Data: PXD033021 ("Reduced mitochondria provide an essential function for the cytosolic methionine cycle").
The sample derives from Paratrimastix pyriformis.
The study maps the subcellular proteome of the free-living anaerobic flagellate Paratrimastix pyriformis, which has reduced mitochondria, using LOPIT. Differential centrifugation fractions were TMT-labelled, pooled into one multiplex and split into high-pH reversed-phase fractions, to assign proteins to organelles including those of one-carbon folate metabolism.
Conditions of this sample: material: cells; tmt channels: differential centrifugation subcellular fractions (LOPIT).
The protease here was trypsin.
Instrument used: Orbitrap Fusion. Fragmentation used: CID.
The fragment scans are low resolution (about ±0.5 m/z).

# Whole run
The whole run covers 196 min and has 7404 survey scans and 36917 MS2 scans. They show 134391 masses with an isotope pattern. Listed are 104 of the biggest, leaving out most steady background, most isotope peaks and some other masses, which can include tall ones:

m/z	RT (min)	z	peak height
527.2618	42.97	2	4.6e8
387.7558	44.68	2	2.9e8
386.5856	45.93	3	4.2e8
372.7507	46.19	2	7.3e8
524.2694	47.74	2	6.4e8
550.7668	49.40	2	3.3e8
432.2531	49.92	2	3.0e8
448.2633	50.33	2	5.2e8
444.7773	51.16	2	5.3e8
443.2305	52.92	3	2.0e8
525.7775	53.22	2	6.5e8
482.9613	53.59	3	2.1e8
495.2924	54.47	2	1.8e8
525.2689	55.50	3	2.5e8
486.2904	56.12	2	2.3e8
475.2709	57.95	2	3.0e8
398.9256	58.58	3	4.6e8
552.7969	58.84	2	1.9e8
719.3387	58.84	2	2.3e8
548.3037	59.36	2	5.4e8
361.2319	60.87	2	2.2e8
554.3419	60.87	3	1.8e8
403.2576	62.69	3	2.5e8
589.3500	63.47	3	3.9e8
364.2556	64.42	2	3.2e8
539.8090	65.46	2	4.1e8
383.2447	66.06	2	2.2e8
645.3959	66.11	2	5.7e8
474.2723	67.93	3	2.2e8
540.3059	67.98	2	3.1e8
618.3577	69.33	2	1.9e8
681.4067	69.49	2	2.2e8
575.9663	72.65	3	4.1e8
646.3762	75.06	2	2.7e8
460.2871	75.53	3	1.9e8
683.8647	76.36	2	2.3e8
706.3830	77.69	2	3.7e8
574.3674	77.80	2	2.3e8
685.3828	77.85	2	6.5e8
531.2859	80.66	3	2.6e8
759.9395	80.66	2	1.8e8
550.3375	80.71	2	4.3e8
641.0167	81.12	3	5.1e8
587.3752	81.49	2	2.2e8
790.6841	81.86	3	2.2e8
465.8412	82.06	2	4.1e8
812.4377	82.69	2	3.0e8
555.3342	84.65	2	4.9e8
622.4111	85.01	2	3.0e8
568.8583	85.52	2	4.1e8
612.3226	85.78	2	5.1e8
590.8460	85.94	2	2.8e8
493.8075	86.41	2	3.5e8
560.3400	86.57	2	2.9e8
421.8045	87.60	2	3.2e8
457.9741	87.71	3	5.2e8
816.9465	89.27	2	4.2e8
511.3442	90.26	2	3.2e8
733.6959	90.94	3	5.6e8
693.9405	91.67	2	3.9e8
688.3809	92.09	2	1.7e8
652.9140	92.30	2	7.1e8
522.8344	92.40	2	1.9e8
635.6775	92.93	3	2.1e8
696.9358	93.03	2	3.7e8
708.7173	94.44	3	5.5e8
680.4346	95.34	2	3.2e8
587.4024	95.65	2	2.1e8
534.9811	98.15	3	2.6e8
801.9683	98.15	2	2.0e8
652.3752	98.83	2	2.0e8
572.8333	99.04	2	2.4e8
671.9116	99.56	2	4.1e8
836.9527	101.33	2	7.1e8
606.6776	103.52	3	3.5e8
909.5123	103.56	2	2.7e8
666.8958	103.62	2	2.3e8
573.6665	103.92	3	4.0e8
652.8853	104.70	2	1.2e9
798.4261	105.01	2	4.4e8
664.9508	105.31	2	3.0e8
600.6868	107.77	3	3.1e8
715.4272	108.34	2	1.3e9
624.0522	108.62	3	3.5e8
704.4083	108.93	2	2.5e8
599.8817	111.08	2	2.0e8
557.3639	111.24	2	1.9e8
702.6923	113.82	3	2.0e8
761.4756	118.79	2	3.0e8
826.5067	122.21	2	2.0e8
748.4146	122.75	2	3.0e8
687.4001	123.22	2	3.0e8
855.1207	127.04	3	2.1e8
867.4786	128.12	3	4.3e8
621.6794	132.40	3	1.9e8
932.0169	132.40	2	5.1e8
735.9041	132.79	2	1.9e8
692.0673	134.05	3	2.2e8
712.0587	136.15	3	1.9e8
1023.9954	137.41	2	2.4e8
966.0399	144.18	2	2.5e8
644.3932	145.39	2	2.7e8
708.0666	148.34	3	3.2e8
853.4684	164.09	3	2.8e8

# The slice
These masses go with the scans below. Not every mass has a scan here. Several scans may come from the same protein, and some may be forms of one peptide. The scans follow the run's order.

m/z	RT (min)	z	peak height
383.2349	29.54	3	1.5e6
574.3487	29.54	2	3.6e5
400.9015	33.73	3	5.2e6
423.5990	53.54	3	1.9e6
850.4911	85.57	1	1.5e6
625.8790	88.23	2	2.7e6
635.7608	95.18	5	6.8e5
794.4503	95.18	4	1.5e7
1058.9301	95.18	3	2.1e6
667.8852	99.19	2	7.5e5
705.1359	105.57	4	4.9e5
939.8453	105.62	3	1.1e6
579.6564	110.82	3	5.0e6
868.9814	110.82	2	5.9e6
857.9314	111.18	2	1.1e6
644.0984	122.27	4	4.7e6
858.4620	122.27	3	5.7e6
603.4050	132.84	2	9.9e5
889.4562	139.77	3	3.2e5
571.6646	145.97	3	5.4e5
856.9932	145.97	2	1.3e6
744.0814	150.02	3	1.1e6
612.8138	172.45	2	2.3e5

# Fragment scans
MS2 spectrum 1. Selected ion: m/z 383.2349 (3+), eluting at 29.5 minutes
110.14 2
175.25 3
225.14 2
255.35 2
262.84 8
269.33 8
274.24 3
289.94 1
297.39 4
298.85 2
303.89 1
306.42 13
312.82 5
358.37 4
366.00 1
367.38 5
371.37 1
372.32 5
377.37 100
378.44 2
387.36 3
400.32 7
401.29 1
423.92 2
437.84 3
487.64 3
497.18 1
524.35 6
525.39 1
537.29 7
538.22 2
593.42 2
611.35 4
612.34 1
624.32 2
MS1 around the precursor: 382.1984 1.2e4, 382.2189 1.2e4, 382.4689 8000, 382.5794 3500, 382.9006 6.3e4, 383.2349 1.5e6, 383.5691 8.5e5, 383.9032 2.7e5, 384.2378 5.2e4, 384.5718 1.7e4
Candidate peptides:
#1 (tmt)-AVHSHIVR (prob. 99%)
Peak assignments: y1 (175.25), y2 (274.24), y3 (387.36), y4 (524.35), y4^2+ (262.84), y5 (611.35), y5^2+ (306.42), b2 (400.32), b3 (537.29), b3^2+ (269.33), b4 (624.32), b4^2+ (312.82), b6^2+ (437.84), precursor-18^3+ (377.37), b2 isotope (401.29), y4 isotope (525.39), b3 isotope (538.22), y5 isotope (612.34)

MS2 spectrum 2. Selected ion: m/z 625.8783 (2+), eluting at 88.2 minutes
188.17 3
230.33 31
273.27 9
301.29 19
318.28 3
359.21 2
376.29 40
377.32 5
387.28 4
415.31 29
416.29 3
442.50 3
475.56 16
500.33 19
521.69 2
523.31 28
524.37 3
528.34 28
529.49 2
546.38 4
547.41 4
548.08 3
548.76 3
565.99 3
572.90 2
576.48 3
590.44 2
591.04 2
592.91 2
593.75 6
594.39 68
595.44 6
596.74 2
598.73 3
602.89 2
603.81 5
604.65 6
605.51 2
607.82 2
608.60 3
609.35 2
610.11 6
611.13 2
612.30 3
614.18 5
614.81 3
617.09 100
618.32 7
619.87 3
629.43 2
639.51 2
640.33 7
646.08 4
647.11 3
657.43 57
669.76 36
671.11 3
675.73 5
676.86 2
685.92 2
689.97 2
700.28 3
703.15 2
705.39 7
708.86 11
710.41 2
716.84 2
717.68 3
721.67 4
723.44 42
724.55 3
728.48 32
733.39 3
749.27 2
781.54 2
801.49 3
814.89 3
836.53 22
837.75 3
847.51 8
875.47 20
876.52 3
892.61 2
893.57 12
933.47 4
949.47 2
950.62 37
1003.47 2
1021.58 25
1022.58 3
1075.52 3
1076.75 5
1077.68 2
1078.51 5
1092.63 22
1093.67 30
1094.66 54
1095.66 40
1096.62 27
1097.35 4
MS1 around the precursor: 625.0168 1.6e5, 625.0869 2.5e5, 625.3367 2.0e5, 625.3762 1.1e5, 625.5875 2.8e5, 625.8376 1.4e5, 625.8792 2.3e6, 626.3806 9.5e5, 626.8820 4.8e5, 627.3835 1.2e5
Candidate peptides:
#1 (tmt)-ANLEAFK(tmt) (prob. 99%)
Peak assignments: y1 (376.29), y2 (523.31), y3 (594.39), y4 (723.44), y5 (836.53), y6 (950.62), b1 (301.29), b2 (415.31), b3 (528.34), b4 (657.43), b5 (728.48), b6 (875.47), y3-18 (576.48), y4-18 (705.39), b4-17 (640.33), b5-18 (710.41), a1 (273.27), a2 (387.28), a3 (500.33), a4 (629.43), a6 (847.51), precursor-18^2+ (617.09), y1 isotope (377.32), b2 isotope (416.29), y2 isotope (524.37), b3 isotope (529.49), y3 isotope (595.44), y4 isotope (724.55), b6 isotope (876.52)

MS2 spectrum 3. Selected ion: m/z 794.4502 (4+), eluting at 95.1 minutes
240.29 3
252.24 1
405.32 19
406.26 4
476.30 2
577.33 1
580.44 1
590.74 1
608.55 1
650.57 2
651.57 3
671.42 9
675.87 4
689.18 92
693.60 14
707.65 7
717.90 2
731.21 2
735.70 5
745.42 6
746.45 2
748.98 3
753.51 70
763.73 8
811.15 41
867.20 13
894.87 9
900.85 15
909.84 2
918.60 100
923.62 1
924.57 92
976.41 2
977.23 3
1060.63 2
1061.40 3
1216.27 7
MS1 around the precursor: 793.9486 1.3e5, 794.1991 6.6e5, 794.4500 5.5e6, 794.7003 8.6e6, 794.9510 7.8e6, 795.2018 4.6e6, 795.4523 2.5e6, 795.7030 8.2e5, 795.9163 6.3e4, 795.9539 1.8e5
Candidate peptides:
#1 (tmt)-K(tmt)EEAPEK(tmt)APAAAAPAPAAAPATAPAAF (prob. 90%)
Peak assignments: y4 (405.32), y6 (577.33), y8 (745.42), b13^3+ (651.57), b15^2+ (1060.63), b15^3+ (707.65), b17^3+ (763.73), b19^3+ (811.15), b21^3+ (867.20), b22^3+ (900.85), b23^3+ (924.57), b22-18^3+ or b22-17^3+ (894.87), y4 isotope (406.26), y8 isotope (746.45)

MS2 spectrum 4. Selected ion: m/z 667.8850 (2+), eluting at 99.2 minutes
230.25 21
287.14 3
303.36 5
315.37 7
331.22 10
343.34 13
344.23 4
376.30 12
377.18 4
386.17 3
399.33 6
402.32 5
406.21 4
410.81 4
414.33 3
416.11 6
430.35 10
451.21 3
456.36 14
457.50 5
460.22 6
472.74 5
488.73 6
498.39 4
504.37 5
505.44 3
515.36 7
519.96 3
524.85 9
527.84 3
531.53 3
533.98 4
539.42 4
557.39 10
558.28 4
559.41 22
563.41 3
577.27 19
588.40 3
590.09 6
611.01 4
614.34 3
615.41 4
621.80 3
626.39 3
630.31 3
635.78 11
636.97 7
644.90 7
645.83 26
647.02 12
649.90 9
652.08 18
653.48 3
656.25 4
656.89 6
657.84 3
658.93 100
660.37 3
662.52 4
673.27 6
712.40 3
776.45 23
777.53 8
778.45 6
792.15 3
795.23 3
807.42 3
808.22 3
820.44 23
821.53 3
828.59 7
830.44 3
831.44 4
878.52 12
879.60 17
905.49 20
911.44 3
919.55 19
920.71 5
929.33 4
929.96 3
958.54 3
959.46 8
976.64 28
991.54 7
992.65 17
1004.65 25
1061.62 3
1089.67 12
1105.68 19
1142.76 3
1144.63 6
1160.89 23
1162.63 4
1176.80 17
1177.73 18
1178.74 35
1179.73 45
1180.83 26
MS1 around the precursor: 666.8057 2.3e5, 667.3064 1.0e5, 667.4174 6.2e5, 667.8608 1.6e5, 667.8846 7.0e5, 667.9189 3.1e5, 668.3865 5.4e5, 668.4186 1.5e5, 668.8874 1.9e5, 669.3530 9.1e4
Candidate peptides:
#1 (tmt)-TVENFVGLAR (prob. 99%)
Peak assignments: y5 (515.36), y6 (662.52), y7 (776.45), y8 (905.49), y9 (1004.65), b1 (331.22), b2 (430.35), b3 (559.41), b5 (820.44), b6 (919.55), b7 (976.64), b8 (1089.67), y4-17 (399.33), y5-17 (498.39), b7-18 (958.54), b7-17 (959.46), b9-18 (1142.76), a1 (303.36), a2 (402.32), a8 (1061.62), precursor-18^2+ (658.93), y7 isotope (777.53), b5 isotope (821.53), b6 isotope (920.71)

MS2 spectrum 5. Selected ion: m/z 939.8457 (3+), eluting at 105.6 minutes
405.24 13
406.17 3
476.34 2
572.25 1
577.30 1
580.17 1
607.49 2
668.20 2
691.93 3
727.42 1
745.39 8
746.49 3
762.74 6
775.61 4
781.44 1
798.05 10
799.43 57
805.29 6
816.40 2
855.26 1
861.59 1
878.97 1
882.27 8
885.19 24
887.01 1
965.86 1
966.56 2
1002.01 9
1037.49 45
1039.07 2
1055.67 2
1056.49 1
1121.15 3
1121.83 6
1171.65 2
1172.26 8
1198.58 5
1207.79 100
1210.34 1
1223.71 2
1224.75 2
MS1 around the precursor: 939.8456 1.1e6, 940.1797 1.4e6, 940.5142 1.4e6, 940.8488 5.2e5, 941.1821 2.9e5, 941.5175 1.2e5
Against scan 3, this peptide measures about 357.26 Da lighter. The peaks in common include that scan's y4 and y8. Moved by the same mass, divided by the ion's charge: that scan's b15^2+ to 882.27 (b14^2+ here).
Candidate peptides:
#1 (tmt)-EEAPEK(tmt)APAAAAPAPAAAPATAPAAF (prob. 90%)
Peak assignments: y4 (405.24), y8 (745.39), y14 (1223.71), b11^2+ (762.74), b12^2+ (798.05), b14^2+ (882.27), b17^2+ (1002.01), b18^2+ (1037.49), b21^2+ (1171.65), y9-17 (799.43), y4 isotope (406.17), y8 isotope (746.49), y14 isotope (1224.75)

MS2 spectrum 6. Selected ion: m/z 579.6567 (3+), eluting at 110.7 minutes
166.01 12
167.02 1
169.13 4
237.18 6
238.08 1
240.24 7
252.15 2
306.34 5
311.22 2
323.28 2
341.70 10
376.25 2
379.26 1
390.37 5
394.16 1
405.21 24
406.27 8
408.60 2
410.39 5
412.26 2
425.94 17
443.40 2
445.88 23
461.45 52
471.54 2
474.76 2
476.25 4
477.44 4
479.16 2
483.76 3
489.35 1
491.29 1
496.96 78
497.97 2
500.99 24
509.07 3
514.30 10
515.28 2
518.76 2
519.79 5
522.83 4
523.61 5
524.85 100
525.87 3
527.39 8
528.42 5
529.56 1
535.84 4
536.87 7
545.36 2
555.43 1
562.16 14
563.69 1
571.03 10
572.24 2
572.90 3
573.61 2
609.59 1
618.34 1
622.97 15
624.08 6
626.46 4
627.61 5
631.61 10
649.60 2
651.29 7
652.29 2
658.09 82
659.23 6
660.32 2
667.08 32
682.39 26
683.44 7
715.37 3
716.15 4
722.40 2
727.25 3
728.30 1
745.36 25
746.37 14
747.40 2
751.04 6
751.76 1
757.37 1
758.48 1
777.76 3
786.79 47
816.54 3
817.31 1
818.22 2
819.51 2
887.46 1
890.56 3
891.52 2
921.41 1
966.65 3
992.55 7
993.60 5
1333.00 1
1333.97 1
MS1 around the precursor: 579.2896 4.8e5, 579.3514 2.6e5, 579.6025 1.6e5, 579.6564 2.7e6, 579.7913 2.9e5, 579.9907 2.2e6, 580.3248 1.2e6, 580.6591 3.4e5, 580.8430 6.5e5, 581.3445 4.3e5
Relative to scan 5, the neutral mass is about 1080.57 Da lighter. Shared peaks include scan 5's y4 and y8. Moved by the same mass, divided by the ion's charge: that scan's b14^2+ to 341.70 (b6^2+ here), b17^2+ to 461.45 (b9^2+ here), b18^2+ to 496.96 (b10^2+ here), b21^2+ to 631.61 (b13^2+ here).
Candidate peptides:
#1 (tmt)-AAAAPAPAAAPATAPAAF (prob. 90%)
Peak assignments: y1 (166.01), y2 (237.18), y4 (405.21), y5 (476.25), y8 (745.36), y9 (816.54), y10 (887.46), b4 (514.30), b6 (682.39), b6^2+ (341.70), b8^2+ (425.94), b9^2+ (461.45), b10 (992.55), b10^2+ (496.96), b13^2+ (631.61), b14^2+ (667.08), b15^2+ (715.37), b16^2+ (751.04), b17^2+ (786.79), b14-18^2+ (658.09), y4 isotope (406.27), b4 isotope (515.28), b6 isotope (683.44), y8 isotope (746.37), b10 isotope (993.60)

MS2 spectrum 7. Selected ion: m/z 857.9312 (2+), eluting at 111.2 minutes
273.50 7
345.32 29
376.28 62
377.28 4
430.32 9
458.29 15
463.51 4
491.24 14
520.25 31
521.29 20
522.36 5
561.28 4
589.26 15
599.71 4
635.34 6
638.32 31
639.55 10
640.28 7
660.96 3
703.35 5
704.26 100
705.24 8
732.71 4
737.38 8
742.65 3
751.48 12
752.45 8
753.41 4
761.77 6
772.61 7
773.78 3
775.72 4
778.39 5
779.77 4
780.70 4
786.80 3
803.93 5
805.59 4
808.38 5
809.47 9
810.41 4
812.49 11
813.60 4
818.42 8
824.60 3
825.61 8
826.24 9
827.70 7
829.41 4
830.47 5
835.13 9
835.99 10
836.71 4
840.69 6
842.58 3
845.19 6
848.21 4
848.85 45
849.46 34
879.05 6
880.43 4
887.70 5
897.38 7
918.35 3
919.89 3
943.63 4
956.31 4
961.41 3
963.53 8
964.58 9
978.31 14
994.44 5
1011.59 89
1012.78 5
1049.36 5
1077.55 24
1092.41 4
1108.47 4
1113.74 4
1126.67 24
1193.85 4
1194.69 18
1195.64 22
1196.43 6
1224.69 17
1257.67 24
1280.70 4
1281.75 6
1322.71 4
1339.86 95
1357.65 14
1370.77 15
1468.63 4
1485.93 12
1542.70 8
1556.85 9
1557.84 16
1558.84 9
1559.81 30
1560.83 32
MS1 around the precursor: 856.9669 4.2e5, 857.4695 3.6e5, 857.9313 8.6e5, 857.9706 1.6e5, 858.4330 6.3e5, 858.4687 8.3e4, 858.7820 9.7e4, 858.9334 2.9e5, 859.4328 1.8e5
Candidate peptides:
#1 (tmt)-DIMDNC(cam)VFDK(tmt) (prob. 99%)
Peak assignments: y1 (376.28), y2 (491.24), y3 (638.32), y4 (737.38), y5 (897.38), y6 (1011.59), y7 (1126.67), y8 (1257.67), y9 (1370.77), b1 (345.32), b2 (458.29), b3 (589.26), b4 (704.26), b5 (818.42), b6 (978.31), b7 (1077.55), b8 (1224.69), b9 (1339.86), y5-17 (880.43), b6-17 (961.41), b9-17 (1322.71), a2 (430.32), a3 (561.28), precursor-18^2+ (848.85), y1 isotope (377.28), b4 isotope (705.24), y6 isotope (1012.78)

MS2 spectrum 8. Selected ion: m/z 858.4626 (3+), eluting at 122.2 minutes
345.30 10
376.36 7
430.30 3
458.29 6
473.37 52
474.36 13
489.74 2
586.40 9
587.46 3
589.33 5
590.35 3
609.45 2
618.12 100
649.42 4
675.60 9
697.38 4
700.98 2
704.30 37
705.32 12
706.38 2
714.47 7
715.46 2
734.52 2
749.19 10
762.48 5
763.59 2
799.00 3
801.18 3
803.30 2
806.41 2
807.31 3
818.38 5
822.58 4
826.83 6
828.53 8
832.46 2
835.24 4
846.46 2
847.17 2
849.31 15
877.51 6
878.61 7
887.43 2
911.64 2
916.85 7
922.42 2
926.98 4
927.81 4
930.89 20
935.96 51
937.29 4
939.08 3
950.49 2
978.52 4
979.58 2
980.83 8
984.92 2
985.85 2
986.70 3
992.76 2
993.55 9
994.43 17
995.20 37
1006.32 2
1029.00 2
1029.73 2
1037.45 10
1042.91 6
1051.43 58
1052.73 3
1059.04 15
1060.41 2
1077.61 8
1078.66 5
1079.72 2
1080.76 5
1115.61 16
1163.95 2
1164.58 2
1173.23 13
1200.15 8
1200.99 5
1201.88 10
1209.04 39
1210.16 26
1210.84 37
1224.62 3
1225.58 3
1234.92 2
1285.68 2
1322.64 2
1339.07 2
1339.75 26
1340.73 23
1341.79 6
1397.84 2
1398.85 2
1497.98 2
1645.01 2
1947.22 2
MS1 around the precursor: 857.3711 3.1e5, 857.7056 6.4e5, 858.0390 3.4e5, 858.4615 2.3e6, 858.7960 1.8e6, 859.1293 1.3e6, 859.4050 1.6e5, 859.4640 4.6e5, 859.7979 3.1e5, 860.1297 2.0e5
Relative to scan 7, the neutral mass is about 858.52 Da heavier. Recurring here: that scan's b3, b4, b5, b6, b7, b8, b9 and y1.
Candidate peptides:
#1 (tmt)-DIMDNC(cam)VFDK(tmt)YQLPK(tmt) (prob. 99%)
Peak assignments: y1 (376.36), y2 (473.37), y3 (586.40), y4 (714.47), y5 (877.51), y6^2+ (618.12), y7^2+ (675.60), y8^2+ (749.19), y10^2+ (878.61), y11^2+ (935.96), y13^2+ (1059.04), b1 (345.30), b2 (458.29), b3 (589.33), b4 (704.30), b5 (818.38), b6 (978.52), b7 (1077.61), b8 (1224.62), b9 (1339.75), b10^2+ (849.31), b11^2+ (930.89), b12^2+ (994.43), b13^2+ (1051.43), a2 (430.30), a6 (950.49), y2 isotope (474.36), y3 isotope (587.46), b3 isotope (590.35), b4 isotope (705.32), y4 isotope (715.46), b6 isotope (979.58), b7 isotope (1078.66), b8 isotope (1225.58), b9 isotope (1340.73)

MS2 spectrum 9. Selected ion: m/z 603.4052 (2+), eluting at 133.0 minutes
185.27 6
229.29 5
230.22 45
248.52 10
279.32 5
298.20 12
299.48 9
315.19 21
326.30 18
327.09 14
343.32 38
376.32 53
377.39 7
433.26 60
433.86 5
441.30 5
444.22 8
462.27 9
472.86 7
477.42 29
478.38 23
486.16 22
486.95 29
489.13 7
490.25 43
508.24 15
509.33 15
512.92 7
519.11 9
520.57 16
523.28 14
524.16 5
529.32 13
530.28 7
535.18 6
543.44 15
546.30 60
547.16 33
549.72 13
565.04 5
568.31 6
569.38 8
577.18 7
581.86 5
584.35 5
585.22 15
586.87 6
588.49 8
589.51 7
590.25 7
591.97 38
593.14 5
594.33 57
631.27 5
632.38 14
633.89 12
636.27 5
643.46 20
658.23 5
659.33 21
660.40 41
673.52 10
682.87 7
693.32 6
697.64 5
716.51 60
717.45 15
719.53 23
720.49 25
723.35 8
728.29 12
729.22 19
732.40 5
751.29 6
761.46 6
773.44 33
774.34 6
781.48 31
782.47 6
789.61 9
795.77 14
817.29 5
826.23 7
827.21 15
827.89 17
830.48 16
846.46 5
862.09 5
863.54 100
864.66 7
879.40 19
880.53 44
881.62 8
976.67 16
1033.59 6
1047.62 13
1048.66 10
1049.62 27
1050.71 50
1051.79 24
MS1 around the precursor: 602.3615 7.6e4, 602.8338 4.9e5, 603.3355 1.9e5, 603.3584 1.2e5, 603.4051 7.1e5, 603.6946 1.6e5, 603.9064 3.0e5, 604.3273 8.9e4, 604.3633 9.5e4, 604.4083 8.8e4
Candidate peptides:
#1 (tmt)-LFGLLGK(tmt) (prob. 99%)
Peak assignments: y1 (376.32), y2 (433.26), y3 (546.30), y4 (659.33), y5 (716.51), y6 (863.54), b1 (343.32), b2 (490.25), b4 (660.40), b5 (773.44), b6 (830.48), y6-17 (846.46), a1 (315.19), a2 (462.27), a4 (632.38), b3-18 or y3-17 (529.32), precursor-18^2+ (594.33), y1 isotope (377.39), y5 isotope (717.45), b5 isotope (774.34), y6 isotope (864.66)

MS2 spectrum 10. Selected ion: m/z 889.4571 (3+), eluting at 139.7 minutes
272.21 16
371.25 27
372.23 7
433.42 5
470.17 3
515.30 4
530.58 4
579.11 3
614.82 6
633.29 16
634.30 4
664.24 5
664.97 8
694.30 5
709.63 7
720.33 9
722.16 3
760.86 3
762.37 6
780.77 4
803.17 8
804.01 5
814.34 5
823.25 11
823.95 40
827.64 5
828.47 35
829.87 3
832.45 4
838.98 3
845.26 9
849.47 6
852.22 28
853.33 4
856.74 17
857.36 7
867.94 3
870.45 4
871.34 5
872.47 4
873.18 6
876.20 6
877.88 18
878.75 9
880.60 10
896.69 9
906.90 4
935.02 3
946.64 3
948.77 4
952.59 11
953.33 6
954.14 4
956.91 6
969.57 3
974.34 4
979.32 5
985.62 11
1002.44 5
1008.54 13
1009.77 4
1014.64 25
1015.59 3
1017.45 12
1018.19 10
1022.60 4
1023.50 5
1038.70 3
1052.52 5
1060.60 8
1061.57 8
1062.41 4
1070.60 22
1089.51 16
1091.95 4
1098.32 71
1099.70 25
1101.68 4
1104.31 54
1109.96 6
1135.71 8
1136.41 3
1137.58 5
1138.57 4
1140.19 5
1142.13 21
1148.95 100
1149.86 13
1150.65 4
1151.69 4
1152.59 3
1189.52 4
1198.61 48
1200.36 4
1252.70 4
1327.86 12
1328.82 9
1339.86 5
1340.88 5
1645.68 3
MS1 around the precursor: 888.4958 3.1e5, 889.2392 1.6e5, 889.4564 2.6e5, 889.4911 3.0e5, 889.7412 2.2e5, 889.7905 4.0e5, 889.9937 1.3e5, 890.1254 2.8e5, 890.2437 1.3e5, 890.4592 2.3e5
Candidate peptides:
#1 (tmt)-GATSSSPENPAVSTEFLEYVVPR (prob. 99%)
Peak assignments: y2 (272.21), y3 (371.25), y6 (762.37), y8 (1022.60), y10 (1252.70), y11 (1339.86), y20^2+ (1104.31), b6 (720.33), b8 (946.64), b9 (1060.60), b11^2+ (614.82), b12 (1327.86), b15^2+ (823.25), b16^2+ (896.69), b20^2+ (1148.95), y15-18^2+ (852.22), y5 or b5 (633.29), b18-18^2+ or y18-18^2+ (1008.54), y18^2+ or b18^2+ (1017.45), y3 isotope (372.23), b12 isotope (1328.82), y11 isotope (1340.88)

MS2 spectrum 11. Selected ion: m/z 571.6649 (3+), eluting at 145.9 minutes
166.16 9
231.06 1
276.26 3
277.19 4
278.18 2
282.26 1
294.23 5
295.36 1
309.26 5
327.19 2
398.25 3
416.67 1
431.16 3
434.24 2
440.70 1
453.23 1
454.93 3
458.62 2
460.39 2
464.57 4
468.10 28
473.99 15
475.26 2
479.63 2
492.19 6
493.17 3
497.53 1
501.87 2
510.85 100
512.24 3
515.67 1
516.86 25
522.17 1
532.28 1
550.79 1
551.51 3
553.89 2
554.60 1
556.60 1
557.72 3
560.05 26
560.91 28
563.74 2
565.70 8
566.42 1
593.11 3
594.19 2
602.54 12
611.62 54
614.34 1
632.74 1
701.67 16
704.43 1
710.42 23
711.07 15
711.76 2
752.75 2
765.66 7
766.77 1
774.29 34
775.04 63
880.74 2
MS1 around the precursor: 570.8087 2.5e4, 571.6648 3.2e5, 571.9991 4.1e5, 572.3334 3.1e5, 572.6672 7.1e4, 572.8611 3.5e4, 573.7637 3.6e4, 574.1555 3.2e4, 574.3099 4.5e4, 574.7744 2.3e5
Candidate peptides:
#1 (tmt)-DVITHLLVTPTQF (prob. 99%)
Peak assignments: y1 (166.16), y2 (294.23), y4 (492.19), b5^2+ (398.25), b6^2+ (454.93), b7^2+ (510.85), b8^2+ (560.91), b9^2+ (611.62), b11^2+ (710.42), b12^2+ (774.29), y2-18 (276.26), y2-17 (277.19), b9-18^2+ (602.54), b11-18^2+ (701.67), b12-18^2+ (765.66), precursor-18^3+ (565.70)

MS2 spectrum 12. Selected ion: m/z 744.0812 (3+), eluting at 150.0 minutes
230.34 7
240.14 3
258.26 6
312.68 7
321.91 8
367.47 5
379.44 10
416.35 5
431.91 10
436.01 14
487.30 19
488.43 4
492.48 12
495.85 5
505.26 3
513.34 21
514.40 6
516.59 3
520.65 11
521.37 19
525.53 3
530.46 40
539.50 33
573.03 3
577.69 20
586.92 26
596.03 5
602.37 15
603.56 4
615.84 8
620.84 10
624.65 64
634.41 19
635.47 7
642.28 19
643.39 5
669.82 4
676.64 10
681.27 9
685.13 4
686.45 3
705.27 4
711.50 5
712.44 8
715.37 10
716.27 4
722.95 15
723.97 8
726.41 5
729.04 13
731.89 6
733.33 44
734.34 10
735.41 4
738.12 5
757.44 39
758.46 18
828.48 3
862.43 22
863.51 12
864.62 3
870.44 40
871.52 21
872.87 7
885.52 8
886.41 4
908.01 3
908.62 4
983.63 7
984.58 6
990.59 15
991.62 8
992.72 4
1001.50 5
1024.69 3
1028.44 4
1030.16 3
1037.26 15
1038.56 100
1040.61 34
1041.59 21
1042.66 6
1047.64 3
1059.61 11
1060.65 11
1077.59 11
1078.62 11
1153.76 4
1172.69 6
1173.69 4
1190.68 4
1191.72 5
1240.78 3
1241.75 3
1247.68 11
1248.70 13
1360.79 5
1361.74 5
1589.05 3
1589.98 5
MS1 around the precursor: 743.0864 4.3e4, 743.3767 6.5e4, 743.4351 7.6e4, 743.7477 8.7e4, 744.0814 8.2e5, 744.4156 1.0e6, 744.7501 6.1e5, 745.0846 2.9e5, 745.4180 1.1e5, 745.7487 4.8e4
Candidate peptides:
#1 (tmt)-WAFVEQSLGLLDEK(tmt)H (prob. 99%)
Peak assignments: y2 (513.34), y3 (642.28), y3^2+ (321.91), y4 (757.44), y5 (870.44), y5^2+ (436.01), y6 (983.63), y6^2+ (492.48), y7 (1040.61), y7^2+ (520.65), y8 (1153.76), y8^2+ (577.69), y9 (1240.78), y9^2+ (620.84), y10^2+ (685.13), y14^2+ (908.01), b1 (416.35), b2 (487.30), b3 (634.41), b4 (733.33), b5 (862.43), b5^2+ (431.91), b6 (990.59), b7 (1077.59), b7^2+ (539.50), b8 (1190.68), b8^2+ (596.03), b9 (1247.68), b9^2+ (624.65), b10 (1360.79), b10^2+ (681.27), b14^2+ (1038.56), b4-18 (715.37), b7-18 (1059.61), b7-18^2+ (530.46), b8-18^2+ (586.92), y4^2+ or y8-18^3+ (379.44), b2 isotope (488.43), y2 isotope (514.40), b3 isotope (635.47), y3 isotope (643.39), b4-18 isotope (716.27), b4 isotope (734.34), y4 isotope (758.46), b5 isotope (863.51), y5 isotope (871.52), b6 isotope (991.62), y7 isotope (1041.59)

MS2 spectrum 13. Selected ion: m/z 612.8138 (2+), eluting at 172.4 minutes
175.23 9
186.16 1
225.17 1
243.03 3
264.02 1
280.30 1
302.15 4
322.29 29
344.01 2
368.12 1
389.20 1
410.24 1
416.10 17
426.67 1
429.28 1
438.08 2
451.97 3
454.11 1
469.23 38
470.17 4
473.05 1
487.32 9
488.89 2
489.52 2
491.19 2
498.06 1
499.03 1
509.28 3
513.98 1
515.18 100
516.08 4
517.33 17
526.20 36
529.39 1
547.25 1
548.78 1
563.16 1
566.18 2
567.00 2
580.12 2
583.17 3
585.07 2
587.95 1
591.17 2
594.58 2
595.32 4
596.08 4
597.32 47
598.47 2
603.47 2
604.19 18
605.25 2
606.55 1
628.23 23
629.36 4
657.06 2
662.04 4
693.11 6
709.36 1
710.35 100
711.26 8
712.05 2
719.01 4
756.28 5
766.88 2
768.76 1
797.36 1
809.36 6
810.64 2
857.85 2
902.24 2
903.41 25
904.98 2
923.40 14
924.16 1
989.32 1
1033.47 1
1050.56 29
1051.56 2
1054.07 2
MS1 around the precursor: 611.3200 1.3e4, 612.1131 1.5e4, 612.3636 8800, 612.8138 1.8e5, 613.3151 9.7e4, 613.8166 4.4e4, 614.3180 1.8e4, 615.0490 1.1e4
Candidate peptides:
#1 (ac)-MQNVLQFFR (prob. 99%)
Peak assignments: y1 (175.23), y2 (322.29), y3 (469.23), y4 (597.32), y5 (710.35), y6 (809.36), y7 (923.40), y8^2+ (526.20), b2 (302.15), b3 (416.10), b4 (515.18), b5 (628.23), b6 (756.28), b7 (903.41), b8 (1050.56), a4 (487.32), y3 isotope (470.17), b4 isotope (516.08), y4 isotope (598.47), b5 isotope (629.36), y5 isotope (711.26)

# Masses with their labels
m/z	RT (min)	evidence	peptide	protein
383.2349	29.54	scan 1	(tmt)-AVHSHIVR	peptidylprolyl isomerase (A0ABQ8UMI2)
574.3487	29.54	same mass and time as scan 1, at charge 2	(tmt)-AVHSHIVR	peptidylprolyl isomerase (A0ABQ8UMI2)
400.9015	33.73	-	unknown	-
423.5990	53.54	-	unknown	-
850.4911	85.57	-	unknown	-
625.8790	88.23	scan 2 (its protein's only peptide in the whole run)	(tmt)-ANLEAFK(tmt)	Nedd8 conjugating enzyme (A0ABQ8UCY5) (rests on one peptide)
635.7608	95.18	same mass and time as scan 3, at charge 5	(tmt)-K(tmt)EEAPEK(tmt)APAAAAPAPAAAPATAPAAF	peptidylprolyl isomerase (A0ABQ8UMI2)
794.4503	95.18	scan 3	(tmt)-K(tmt)EEAPEK(tmt)APAAAAPAPAAAPATAPAAF	peptidylprolyl isomerase (A0ABQ8UMI2)
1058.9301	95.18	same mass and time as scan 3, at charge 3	(tmt)-K(tmt)EEAPEK(tmt)APAAAAPAPAAAPATAPAAF	peptidylprolyl isomerase (A0ABQ8UMI2)
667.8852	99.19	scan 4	(tmt)-TVENFVGLAR	peptidylprolyl isomerase (A0ABQ8UMI2)
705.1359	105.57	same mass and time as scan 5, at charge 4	(tmt)-EEAPEK(tmt)APAAAAPAPAAAPATAPAAF	peptidylprolyl isomerase (A0ABQ8UMI2)
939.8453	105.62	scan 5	(tmt)-EEAPEK(tmt)APAAAAPAPAAAPATAPAAF	peptidylprolyl isomerase (A0ABQ8UMI2)
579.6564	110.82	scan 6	(tmt)-AAAAPAPAAAPATAPAAF	peptidylprolyl isomerase (A0ABQ8UMI2)
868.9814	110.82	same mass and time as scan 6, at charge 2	(tmt)-AAAAPAPAAAPATAPAAF	peptidylprolyl isomerase (A0ABQ8UMI2)
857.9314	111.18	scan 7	(tmt)-DIMDNC(cam)VFDK(tmt)	peptidylprolyl isomerase (A0ABQ8UMI2)
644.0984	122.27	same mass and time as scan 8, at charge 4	(tmt)-DIMDNC(cam)VFDK(tmt)YQLPK(tmt)	peptidylprolyl isomerase (A0ABQ8UMI2)
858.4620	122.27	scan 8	(tmt)-DIMDNC(cam)VFDK(tmt)YQLPK(tmt)	peptidylprolyl isomerase (A0ABQ8UMI2)
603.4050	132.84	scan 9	(tmt)-LFGLLGK(tmt)	peptidylprolyl isomerase (A0ABQ8UMI2)
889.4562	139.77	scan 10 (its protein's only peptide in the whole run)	(tmt)-GATSSSPENPAVSTEFLEYVVPR	Endoplasmic reticulum membrane protein 65 (A0ABQ8UUQ8) (rests on one peptide)
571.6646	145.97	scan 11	(tmt)-DVITHLLVTPTQF	peptidylprolyl isomerase (A0ABQ8UMI2)
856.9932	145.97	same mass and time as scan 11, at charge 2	(tmt)-DVITHLLVTPTQF	peptidylprolyl isomerase (A0ABQ8UMI2)
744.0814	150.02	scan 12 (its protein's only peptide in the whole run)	(tmt)-WAFVEQSLGLLDEK(tmt)H	Uncharacterized protein (A0ABQ8UIW8) (rests on one peptide)
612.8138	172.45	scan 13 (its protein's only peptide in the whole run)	(ac)-MQNVLQFFR	Exocyst complex component Sec3 PIP2-binding N-terminal domain-containing protein (A0ABQ8US07) (rests on one peptide)

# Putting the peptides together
- Scans 1, 3, 4, 5, 6, 7, 8, 9 and 11: 9 peptides of peptidylprolyl isomerase (PAPYR_3419, A0ABQ8UMI2). These scans cover residues 112-124, 435-441, 558-567, 802-816, 828-835 and 867-893 of its 893 residues.